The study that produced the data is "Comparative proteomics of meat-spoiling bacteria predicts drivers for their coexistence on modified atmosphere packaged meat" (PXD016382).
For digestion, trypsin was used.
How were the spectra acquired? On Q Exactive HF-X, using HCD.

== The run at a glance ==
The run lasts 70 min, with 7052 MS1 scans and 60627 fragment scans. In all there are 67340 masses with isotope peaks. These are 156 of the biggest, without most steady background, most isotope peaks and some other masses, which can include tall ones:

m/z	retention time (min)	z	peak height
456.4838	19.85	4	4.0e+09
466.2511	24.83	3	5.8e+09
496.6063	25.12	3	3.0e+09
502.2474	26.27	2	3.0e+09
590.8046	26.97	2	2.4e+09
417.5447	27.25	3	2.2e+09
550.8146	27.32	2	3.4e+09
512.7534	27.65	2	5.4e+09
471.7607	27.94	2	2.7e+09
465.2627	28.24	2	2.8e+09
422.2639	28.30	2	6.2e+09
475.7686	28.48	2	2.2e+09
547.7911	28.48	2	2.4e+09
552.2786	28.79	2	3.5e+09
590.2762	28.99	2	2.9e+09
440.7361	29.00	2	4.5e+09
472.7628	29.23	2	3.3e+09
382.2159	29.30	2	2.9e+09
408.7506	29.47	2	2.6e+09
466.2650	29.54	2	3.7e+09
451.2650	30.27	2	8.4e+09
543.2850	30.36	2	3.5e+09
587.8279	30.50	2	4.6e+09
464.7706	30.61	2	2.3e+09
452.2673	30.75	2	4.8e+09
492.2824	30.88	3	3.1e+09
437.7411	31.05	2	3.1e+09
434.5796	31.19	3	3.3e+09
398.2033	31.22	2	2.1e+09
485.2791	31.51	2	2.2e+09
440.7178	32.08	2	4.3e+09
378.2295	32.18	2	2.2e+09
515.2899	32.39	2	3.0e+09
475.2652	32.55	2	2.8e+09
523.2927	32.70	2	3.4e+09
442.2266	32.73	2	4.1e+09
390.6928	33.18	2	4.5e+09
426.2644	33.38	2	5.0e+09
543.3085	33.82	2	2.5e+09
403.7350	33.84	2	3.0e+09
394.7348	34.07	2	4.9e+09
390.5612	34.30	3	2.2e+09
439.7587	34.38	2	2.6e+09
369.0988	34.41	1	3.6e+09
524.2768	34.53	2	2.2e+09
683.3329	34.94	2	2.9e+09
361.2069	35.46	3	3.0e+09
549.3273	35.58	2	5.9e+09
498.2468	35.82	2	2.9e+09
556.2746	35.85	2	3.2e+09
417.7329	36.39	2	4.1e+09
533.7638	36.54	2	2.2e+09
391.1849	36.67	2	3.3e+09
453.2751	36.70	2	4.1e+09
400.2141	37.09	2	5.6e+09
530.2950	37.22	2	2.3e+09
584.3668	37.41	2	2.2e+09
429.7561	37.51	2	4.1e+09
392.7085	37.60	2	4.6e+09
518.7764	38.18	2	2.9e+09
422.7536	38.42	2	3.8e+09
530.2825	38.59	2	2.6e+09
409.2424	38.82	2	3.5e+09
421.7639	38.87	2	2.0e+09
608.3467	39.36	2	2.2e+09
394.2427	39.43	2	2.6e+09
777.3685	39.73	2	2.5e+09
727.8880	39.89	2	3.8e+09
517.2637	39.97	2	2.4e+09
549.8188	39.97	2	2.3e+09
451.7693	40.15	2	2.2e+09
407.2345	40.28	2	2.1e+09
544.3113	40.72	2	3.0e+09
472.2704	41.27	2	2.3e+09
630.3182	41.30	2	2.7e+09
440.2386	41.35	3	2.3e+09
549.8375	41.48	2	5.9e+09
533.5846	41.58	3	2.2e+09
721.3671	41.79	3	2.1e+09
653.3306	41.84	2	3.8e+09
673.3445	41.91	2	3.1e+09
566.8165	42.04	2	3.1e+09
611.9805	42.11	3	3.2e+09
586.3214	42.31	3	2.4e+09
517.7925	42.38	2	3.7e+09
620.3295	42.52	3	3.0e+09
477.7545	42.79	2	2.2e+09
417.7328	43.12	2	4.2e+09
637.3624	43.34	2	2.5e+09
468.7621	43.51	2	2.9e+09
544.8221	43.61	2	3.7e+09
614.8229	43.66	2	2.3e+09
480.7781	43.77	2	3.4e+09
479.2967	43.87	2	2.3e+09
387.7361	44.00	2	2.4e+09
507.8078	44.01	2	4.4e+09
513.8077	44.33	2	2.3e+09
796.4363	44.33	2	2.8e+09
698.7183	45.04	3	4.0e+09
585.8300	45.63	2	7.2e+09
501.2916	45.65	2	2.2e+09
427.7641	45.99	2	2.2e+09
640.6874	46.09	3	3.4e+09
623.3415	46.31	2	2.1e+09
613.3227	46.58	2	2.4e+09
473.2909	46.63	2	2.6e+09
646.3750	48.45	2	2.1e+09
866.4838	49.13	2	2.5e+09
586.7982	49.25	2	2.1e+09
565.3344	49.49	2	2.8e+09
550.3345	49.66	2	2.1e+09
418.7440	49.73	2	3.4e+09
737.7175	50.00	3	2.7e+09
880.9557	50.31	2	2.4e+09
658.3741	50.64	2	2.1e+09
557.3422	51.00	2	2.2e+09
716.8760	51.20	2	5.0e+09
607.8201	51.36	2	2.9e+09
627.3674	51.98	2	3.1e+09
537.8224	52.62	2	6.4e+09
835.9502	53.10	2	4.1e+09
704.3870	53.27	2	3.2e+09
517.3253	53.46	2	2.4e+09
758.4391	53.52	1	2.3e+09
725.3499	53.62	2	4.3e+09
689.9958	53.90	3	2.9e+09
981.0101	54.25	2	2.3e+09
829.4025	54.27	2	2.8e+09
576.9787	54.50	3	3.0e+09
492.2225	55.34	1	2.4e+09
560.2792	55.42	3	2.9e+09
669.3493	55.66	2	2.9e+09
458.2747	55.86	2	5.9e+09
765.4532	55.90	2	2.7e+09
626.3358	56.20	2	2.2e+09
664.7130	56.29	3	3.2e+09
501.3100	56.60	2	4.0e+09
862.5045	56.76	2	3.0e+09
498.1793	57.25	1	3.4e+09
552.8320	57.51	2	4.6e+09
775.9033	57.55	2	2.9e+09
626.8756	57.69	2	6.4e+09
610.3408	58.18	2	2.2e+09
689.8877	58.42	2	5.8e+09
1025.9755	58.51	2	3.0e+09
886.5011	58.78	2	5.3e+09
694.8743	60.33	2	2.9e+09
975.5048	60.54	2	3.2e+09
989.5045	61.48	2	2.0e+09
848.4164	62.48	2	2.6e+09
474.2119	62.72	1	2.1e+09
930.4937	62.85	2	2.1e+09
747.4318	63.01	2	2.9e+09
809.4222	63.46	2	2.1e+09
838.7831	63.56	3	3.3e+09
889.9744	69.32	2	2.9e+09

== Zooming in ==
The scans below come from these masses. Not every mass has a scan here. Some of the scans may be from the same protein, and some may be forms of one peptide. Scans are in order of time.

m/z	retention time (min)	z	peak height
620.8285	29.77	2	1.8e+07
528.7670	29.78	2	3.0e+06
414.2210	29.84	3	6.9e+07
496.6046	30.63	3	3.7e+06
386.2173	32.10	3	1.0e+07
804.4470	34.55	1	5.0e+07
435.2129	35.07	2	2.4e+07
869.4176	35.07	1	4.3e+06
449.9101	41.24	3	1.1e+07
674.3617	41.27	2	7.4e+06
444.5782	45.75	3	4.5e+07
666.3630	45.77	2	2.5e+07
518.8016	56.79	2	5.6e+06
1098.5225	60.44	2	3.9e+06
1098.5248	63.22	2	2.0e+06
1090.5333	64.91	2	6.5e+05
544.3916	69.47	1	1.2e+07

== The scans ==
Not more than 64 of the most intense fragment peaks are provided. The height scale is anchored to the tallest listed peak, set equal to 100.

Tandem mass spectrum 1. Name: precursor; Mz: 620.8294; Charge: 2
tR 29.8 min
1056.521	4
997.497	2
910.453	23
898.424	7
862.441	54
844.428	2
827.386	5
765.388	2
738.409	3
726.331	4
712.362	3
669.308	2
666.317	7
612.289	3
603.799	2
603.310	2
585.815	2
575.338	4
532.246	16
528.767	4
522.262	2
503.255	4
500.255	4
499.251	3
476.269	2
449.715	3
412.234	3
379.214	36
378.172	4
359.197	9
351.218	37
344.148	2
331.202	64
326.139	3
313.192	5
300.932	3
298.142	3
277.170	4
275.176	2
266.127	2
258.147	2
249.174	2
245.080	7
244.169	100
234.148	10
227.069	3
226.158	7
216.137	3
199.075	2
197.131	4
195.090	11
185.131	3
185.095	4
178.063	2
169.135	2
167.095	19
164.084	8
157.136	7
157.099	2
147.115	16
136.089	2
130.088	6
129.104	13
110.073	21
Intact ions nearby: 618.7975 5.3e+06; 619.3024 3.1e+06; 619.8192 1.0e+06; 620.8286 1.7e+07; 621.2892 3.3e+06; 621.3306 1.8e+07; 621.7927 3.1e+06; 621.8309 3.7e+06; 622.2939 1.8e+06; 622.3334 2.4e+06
Annotated peaks: y1 (147.12), y2 (234.15), y3 (331.20), y5 (503.26), y6 (666.32), y7 (765.39), y8 (862.44), y9 2+ (500.26), y10 (1056.52), y10 2+ (528.77), b2 (185.13), b4 (379.21), b5 (476.27), b6 (575.34), b7 (738.41), b9 (910.45), y1-H2O (129.10), y1-NH3 (130.09), y2-H2O (216.14), y3-H2O (313.19), y8-H2O (844.43), a2 (157.14), a4 (351.22), int(PS-CO) (157.10), int(GH-CO) (167.10), int(PV-CO) (169.14), int(PS) (185.10), int(GH) (195.09), int(PV) (197.13), int(PVYGD) (532.25), H immonium (110.07)
Proposed peptides:
#1 ALGHPVYGDPSK - high
From: Ribonuclease R (rnr, A0AB35FX91)
Probably co-isolated: EDVADNWHQK (2+, m/z 621.29): b2 (245.08), y2 (275.18), b3 (344.15), y3 (412.23), y5 (712.36), y6 (827.39), y7 (898.42), y8 (997.50)

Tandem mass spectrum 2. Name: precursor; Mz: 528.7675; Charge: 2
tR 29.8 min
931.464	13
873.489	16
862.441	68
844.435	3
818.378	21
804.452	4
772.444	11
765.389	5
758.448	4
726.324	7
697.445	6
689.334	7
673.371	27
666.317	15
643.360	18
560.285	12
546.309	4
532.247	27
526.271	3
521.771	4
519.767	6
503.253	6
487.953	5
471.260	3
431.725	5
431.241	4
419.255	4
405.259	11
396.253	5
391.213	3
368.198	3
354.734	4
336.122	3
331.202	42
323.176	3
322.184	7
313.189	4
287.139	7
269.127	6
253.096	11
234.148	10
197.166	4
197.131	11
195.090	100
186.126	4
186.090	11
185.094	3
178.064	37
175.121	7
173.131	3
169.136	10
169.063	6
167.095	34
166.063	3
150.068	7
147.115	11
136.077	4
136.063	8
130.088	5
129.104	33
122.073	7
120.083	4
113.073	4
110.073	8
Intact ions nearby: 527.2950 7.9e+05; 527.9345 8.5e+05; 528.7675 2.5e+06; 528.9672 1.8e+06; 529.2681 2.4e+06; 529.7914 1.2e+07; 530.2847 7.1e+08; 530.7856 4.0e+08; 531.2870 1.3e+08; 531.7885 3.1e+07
Relative to scan 1, the neutral mass is about 184.12 Da lighter. The two peak together, so the shorter may have broken off the longer in the ion source. Recurring here: that scan's y1, y2, y3, y5, y6, y7 and y8. Shifted by that mass: that scan's b4 to 195.09 (b2 here), b6 to 391.21 (b4 here), b9 to 726.32 (b7 here).
Annotated peaks: y1 (147.12), y2 (234.15), y3 (331.20), y5 (503.25), y6 (666.32), y7 (765.39), y8 (862.44), y8 2+ (431.73), b2 (195.09), b4 (391.21), b7 (726.32), y1-H2O (129.10), y1-NH3 (130.09), y3-H2O (313.19), y8-H2O (844.44), a2 (167.10), int(PV-CO) (169.14), int(PS) (185.09), int(PV) (197.13), int(YGD) (336.12), int(PVYGD) (532.25), H immonium (110.07), Y immonium (136.08)
Proposed peptides:
#1 GHPVYGDPSK - high
From: Ribonuclease R (rnr, A0AB35FX91)

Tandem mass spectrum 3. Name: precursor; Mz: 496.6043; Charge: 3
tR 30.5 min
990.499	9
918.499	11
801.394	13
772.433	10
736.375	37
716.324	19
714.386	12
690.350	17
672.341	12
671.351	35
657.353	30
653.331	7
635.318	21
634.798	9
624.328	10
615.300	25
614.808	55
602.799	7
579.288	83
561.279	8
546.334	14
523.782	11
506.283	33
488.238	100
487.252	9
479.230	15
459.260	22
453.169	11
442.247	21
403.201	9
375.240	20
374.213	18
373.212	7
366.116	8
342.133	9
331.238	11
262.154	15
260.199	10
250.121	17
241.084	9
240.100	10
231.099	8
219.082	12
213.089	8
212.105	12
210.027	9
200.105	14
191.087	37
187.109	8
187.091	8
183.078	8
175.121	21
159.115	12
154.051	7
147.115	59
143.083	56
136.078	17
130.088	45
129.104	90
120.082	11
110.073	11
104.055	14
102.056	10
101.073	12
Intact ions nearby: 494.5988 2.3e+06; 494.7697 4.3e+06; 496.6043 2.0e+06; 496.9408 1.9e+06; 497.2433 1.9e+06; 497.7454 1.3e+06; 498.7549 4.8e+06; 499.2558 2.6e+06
Annotated peaks: y1 (147.12), y2 (260.20), y3 (331.24), y9 2+ (523.78), b4 (442.25), b6 (672.34), b10 2+ (579.29), b11 2+ (614.81), b12 2+ (671.35), y1-H2O (129.10), y1-NH3 (130.09), y12-H2O 2+ (657.35), E immonium (102.06)
Proposed peptides:
#1 RAVDTERDVDALK - fairly high
From: Ribonuclease R (rnr, A0AB35FX91)

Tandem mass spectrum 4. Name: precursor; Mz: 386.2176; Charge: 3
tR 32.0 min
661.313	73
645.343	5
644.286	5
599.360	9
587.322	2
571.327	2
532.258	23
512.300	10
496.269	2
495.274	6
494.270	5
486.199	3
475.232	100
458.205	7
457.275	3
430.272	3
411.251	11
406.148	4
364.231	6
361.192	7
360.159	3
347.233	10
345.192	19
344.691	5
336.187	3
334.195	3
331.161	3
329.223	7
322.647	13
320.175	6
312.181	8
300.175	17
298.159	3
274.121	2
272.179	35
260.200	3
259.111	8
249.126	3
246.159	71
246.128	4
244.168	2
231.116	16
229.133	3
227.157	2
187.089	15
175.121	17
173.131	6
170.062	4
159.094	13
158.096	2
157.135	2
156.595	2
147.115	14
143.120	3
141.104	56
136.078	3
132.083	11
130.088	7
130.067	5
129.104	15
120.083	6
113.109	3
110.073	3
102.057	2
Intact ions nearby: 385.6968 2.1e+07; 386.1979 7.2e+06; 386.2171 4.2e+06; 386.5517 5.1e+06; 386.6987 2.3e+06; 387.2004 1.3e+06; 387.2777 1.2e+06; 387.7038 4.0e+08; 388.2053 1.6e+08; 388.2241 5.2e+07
Annotated peaks: y1 (175.12), y2 (312.18), y2 2+ (156.60), y3 (411.25), y4 (512.30), b2 (320.18), b4 (532.26), b5 (645.34), y1-NH3 (158.10), y4-NH3 (495.27), H immonium (110.07), Y immonium (136.08)
Proposed peptides:
#1 RYPDLTVHR - fairly high
From: Ribonuclease R (rnr, A0AB35FX91)

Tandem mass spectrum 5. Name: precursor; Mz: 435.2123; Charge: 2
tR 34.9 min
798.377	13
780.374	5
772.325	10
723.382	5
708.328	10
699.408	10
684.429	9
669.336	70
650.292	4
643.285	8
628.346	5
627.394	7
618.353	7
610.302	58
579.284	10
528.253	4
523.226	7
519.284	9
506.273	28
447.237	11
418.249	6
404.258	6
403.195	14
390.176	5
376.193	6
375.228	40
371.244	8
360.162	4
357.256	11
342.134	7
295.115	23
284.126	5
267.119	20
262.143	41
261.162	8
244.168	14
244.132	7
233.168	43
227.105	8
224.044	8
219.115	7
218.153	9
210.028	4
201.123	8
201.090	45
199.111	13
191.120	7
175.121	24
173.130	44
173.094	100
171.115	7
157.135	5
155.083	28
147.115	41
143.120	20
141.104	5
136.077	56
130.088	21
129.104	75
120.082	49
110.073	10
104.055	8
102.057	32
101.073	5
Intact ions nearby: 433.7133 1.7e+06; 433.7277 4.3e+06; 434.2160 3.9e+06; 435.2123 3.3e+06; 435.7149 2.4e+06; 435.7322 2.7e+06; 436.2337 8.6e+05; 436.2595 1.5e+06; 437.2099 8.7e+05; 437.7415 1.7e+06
Annotated peaks: y1 (147.12), y2 (262.14), y3 (375.23), y4 (506.27), y5 (669.34), y6 (798.38), b2 (201.09), y1-H2O (129.10), y1-NH3 (130.09), y2-H2O (244.13), y6-H2O (780.37), a2 (173.09), int(MLD) (360.16), int(YMLD) (523.23), E immonium (102.06), M immonium (104.06), Y immonium (136.08)
Proposed peptides:
#1 AEYMLDK - high
From: Ribonuclease R (rnr, A0AB35FX91)

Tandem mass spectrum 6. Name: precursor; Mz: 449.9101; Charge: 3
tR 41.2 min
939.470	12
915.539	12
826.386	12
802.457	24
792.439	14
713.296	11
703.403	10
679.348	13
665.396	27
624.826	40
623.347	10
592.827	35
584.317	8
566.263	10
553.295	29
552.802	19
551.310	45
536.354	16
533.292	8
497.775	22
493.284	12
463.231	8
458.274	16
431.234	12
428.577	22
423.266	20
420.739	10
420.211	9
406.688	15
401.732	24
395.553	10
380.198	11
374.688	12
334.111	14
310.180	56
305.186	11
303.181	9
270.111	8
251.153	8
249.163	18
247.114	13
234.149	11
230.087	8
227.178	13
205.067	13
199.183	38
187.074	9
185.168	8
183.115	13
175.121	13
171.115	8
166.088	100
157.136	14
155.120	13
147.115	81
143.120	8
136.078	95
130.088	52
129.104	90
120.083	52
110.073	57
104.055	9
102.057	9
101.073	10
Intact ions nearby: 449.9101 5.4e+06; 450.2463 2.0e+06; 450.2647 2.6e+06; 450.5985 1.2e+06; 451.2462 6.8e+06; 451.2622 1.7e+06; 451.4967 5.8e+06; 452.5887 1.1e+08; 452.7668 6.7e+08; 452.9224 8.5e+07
Annotated peaks: y1 (147.12), y2 (310.18), y3 (423.27), y4 (536.35), y5 (665.40), y6 (802.46), y6 2+ (401.73), y7 (915.54), y7 2+ (458.27), y9 2+ (551.31), y10 2+ (624.83), b2 (247.11), b7 2+ (406.69), b8 2+ (463.23), y1-H2O (129.10), y1-NH3 (130.09), y10-CH4SO 2+ (592.83), b2-CH4SO (183.12), parent-CH4SO 3+ (428.58), int(GE) (187.07), int(IL-CO) (199.18), int(M[+15.9949]G) (205.07), int(IL) (227.18), int(LH) (251.15), int(M[+15.9949]GE) (334.11), int(ELH) (380.20), int(LHEI) (493.28), E immonium (102.06), M immonium (104.06), H immonium (110.07), Y immonium (136.08)
Proposed peptides:
#1 VM[+15.9949]GELHEILYK - high
From: Ribonuclease R (rnr, A0AB35FX91)

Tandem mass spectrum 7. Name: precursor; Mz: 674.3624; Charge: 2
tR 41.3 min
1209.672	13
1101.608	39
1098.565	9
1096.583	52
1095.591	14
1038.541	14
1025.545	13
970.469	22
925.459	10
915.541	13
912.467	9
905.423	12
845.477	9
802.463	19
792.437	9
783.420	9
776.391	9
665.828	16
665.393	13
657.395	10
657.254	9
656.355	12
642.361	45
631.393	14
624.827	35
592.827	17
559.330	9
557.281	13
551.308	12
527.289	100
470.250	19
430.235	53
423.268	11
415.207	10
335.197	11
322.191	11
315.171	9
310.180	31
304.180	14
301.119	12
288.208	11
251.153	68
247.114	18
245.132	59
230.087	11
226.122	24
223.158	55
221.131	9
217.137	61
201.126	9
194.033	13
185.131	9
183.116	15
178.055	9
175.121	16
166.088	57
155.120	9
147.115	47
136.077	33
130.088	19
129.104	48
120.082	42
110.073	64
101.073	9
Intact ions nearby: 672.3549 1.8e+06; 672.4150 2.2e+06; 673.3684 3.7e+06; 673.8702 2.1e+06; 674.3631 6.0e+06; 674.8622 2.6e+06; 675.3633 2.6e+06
Same neutral mass as scan 6, at another charge and at about the same time. Recurring here: scan 6's y1, y2, y3, y5, y6, y7, y9 2+ and y10 2+.
Annotated peaks: y1 (147.12), y2 (310.18), y3 (423.27), y5 (665.39), y6 (802.46), y7 (915.54), y9 (1101.61), y9 2+ (551.31), y10 2+ (624.83), b2 (247.11), b8 (925.46), b9 (1038.54), y1-H2O (129.10), y1-NH3 (130.09), y10-CH4SO 2+ (592.83), b2-CH4SO (183.12), parent-CH4SO 2+ (642.36), H immonium (110.07), Y immonium (136.08)
Proposed peptides:
#1 VM[+15.9949]GELHEILYK - high
From: Ribonuclease R (rnr, A0AB35FX91)

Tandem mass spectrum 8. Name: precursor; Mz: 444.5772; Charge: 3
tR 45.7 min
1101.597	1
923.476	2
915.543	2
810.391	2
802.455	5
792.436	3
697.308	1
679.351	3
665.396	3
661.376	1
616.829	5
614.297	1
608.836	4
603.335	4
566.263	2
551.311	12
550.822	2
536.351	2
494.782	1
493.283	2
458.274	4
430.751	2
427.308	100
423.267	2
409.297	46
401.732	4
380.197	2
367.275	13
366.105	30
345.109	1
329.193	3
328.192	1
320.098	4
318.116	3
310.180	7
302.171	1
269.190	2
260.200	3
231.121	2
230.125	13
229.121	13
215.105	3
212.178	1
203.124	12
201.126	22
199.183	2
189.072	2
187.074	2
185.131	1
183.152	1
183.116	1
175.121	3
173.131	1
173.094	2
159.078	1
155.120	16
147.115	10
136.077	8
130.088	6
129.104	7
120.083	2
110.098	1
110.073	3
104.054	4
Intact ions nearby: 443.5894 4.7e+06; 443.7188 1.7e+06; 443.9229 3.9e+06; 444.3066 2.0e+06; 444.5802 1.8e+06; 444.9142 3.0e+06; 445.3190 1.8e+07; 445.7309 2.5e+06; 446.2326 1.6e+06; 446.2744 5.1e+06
Against scan 6, this peptide measures about 16.00 Da lighter. The peaks in common include scan 6's y3, y4, y5, y6, y6 2+, y7, y7 2+ and y9 2+. Moved by the same mass, divided by the ion's charge: scan 6's b2 to 231.12, y10 2+ to 616.83.
Annotated peaks: y1 (147.12), y2 (310.18), y3 (423.27), y4 (536.35), y5 (665.40), y6 (802.46), y6 2+ (401.73), y7 (915.54), y7 2+ (458.27), y9 2+ (551.31), y10 2+ (616.83), b2 (231.12), y1-H2O (129.10), y1-NH3 (130.09), a2 (203.12), int(MGE) (318.12), int(ELH) (380.20), int(LHEI) (493.28), M immonium (104.05), H immonium (110.07), Y immonium (136.08)
Proposed peptides:
#1 VMGELHEILYK - high
From: Ribonuclease R (rnr, A0AB35FX91)

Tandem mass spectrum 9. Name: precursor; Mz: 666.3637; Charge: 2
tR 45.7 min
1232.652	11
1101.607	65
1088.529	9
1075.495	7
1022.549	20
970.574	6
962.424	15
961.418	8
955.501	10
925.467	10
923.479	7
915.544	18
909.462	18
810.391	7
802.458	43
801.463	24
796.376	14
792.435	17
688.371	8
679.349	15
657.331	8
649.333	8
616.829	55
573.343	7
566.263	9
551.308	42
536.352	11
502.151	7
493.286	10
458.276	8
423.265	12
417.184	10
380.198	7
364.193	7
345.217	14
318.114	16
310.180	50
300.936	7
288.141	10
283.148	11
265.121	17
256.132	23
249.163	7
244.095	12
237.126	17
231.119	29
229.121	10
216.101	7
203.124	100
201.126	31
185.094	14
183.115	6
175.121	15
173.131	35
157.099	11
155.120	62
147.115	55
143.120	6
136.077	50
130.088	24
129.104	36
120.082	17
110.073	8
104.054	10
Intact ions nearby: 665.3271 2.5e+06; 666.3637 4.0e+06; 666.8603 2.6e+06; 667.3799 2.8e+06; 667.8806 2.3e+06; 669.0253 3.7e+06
The same neutral mass as scan 8, in a different charge state and at about the same time. Recurring here: that scan's y2, y3, y4, y6, y7, y7 2+, y9 2+ and y10 2+.
Annotated peaks: y1 (147.12), y2 (310.18), y3 (423.27), y4 (536.35), y6 (802.46), y7 (915.54), y7 2+ (458.28), y9 (1101.61), y9 2+ (551.31), y10 (1232.65), y10 2+ (616.83), b2 (231.12), b3 (288.14), b4 (417.18), b7 (796.38), b8 (909.46), b9 (1022.55), y1-H2O (129.10), y1-NH3 (130.09), a2 (203.12), int(MGE) (318.11), int(ELH) (380.20), int(LHEI) (493.29), M immonium (104.05), H immonium (110.07), Y immonium (136.08)
Proposed peptides:
#1 VMGELHEILYK - high
From: Ribonuclease R (rnr, A0AB35FX91)

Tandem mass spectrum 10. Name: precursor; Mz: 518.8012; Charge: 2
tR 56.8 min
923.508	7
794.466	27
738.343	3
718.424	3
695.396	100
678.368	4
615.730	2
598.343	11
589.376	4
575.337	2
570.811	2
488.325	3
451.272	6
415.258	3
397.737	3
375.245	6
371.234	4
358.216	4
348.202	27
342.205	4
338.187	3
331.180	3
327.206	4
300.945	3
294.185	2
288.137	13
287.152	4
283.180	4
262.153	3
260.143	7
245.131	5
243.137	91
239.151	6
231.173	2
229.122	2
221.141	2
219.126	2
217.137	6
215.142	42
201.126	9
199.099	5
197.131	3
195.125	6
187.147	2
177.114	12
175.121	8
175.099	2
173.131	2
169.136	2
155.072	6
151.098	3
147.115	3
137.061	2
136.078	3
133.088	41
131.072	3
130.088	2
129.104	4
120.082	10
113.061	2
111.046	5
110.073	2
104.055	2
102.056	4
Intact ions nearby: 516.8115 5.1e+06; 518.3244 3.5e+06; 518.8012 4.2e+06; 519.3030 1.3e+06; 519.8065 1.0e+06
Annotated peaks: y1 (175.12), y2 (338.19), y3 (451.27), y4 (598.34), y5 (695.40), y5 2+ (348.20), y6 (794.47), y6 2+ (397.74), y7 (923.51), b2 (243.14), b3 (342.21), y5-NH3 (678.37), a2 (215.14), int(VP-CO) (169.14), int(VP) (197.13), int(EV-CO) (201.13), int(PF-CO) (217.14), int(EV) (229.12), int(PF) (245.13), int(PFL) (358.22), E immonium (102.06), F immonium (120.08), Y immonium (136.08)
Proposed peptides:
#1 LEVPFLYR - high
From: Ribonuclease R (rnr, A0AB35FX91)

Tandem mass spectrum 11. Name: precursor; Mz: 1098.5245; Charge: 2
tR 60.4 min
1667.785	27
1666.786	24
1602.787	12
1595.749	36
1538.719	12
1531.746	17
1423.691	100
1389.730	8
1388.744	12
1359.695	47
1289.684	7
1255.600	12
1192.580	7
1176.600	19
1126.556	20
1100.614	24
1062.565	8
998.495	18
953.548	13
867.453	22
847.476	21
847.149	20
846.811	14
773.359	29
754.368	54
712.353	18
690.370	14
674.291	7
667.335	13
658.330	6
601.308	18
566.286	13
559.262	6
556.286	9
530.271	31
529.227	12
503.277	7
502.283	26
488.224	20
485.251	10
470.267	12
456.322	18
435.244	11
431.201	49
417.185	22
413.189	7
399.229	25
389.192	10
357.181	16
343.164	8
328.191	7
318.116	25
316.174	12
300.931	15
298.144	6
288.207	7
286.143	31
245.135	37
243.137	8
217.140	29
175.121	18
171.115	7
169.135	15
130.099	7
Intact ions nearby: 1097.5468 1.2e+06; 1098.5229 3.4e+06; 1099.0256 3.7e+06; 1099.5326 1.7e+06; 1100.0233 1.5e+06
Annotated peaks: y1 (175.12), y2 (288.21), y3 (435.24), y4 (566.29), y5 (667.34), y6 (754.37), y7 (867.45), y8 (998.50), y9 (1126.56), y10 (1255.60), y12 (1423.69), y12 2+ (712.35), y13 (1538.72), y14 (1595.75), y15 (1666.79), b2 (245.14), b3 (316.17), b4 (431.20), b5 (530.27), b6 (601.31), b7 (658.33), b8 (773.36), y6-CH4SO (690.37), y12-CH4SO (1359.70), y14-CH4SO (1531.75), y15-CH4SO (1602.79), b4-H2O (413.19), a2 (217.14), int(VA) (171.12), int(ADV) (286.14), int(PAE) (298.14), int(MAD) (318.12), int(DVAG) (343.16), int(ADVA) (357.18), int(MADV) (417.19), y15 isotope (1667.79)
Proposed peptides:
#1 LMADVAGDPAEQMISTMM[+15.9949]LR - fairly high
From: Ribonuclease R (rnr, A0AB35FX91)

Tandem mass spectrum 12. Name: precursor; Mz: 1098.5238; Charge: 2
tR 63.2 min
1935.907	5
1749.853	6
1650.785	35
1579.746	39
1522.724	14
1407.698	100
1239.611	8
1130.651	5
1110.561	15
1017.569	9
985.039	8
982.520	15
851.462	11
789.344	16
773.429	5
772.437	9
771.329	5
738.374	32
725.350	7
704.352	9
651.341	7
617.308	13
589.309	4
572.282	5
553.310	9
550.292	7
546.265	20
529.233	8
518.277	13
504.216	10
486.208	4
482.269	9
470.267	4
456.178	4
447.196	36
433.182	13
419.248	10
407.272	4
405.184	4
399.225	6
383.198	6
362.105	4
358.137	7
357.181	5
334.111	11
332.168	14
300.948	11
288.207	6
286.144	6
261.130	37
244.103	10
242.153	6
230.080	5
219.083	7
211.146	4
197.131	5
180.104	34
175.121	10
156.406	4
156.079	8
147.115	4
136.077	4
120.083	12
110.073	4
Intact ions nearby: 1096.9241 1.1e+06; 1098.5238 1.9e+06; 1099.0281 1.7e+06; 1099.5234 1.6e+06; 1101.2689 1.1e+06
Annotated peaks: y1 (175.12), y2 (288.21), y3 (419.25), y4 (550.29), y5 (651.34), y6 (738.37), y7 (851.46), y9 (1110.56), y10 (1239.61), y12 (1407.70), y12 2+ (704.35), y13 (1522.72), y14 (1579.75), y15 (1650.79), y16 (1749.85), y18 (1935.91), b2 (261.13), b3 (332.17), b4 (447.20), b5 (546.27), b6 (617.31), b2-CH4SO (197.13), b4-CH4SO (383.20), b5-CH4SO (482.27), b8-CH4SO (725.35), a6 (589.31), int(M[+15.9949]A) (219.08), int(ADV) (286.14), int(M[+15.9949]AD) (334.11), int(ADVA) (357.18), int(M[+15.9949]ADV) (433.18)
Proposed peptides:
#1 LM[+15.9949]ADVAGDPAEQMISTMMLR - high
From: Ribonuclease R (rnr, A0AB35FX91)

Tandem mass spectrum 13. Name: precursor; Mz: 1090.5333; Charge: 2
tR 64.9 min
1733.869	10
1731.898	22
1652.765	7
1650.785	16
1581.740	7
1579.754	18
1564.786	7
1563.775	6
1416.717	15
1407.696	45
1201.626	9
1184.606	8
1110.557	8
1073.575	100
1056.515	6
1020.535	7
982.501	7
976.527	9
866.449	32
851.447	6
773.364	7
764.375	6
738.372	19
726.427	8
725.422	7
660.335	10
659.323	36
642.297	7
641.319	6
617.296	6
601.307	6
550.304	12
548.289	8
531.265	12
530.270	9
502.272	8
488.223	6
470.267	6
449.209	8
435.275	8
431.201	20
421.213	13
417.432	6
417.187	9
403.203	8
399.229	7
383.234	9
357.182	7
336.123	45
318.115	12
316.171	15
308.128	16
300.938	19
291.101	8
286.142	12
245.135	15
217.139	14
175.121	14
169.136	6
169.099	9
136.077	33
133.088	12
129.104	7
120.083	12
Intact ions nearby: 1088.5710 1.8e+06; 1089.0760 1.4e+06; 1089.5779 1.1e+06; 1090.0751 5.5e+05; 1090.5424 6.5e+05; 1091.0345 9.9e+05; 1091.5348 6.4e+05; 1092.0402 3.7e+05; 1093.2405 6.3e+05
Compared with scan 12, the neutral mass is about 15.98 Da lighter. Shared peaks include that scan's y1, y6, y9, y12, y14 and y15.
Annotated peaks: y1 (175.12), y6 (738.37), y8 (982.50), y9 (1110.56), y12 (1407.70), y14 (1579.75), y15 (1650.79), b2 (245.14), b3 (316.17), b4 (431.20), b5 (530.27), b6 (601.31), b8 (773.36), a2 (217.14), a4 (403.20), a5 (502.27), int(ADV) (286.14), int(MAD) (318.12), int(ADVA) (357.18), int(MADV) (417.19)
Proposed peptides:
#1 LMADVAGDPAEQMISTMMLR - high
From: Ribonuclease R (rnr, A0AB35FX91)

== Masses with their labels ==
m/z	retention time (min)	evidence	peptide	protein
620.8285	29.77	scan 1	ALGHPVYGDPSK	rnr
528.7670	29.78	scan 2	GHPVYGDPSK	rnr
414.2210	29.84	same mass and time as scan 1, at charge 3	ALGHPVYGDPSK	rnr
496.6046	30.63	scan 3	RAVDTERDVDALK	rnr
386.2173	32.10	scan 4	RYPDLTVHR	rnr
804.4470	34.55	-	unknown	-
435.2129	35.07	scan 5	AEYMLDK	rnr
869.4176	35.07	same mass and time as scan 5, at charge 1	AEYMLDK	rnr
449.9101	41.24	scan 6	VM[+15.9949]GELHEILYK	rnr
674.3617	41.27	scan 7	VM[+15.9949]GELHEILYK	rnr
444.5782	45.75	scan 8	VMGELHEILYK	rnr
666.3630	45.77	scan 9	VMGELHEILYK	rnr
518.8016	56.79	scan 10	LEVPFLYR	rnr
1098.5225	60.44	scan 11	LMADVAGDPAEQMISTMM[+15.9949]LR	rnr
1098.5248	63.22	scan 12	LM[+15.9949]ADVAGDPAEQMISTMMLR	rnr
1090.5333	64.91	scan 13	LMADVAGDPAEQMISTMMLR	rnr
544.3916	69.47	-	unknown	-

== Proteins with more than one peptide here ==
- Scans 1, 2, 3, 4, 5, 6, 7, 8, 9, 10, 11, 12 and 13: 8 peptides of Ribonuclease R (rnr, A0AB35FX91). These scans cover residues 403-413, 471-478, 497-508, 517-536, 567-575, 610-622 and 624-630 of its 774 residues.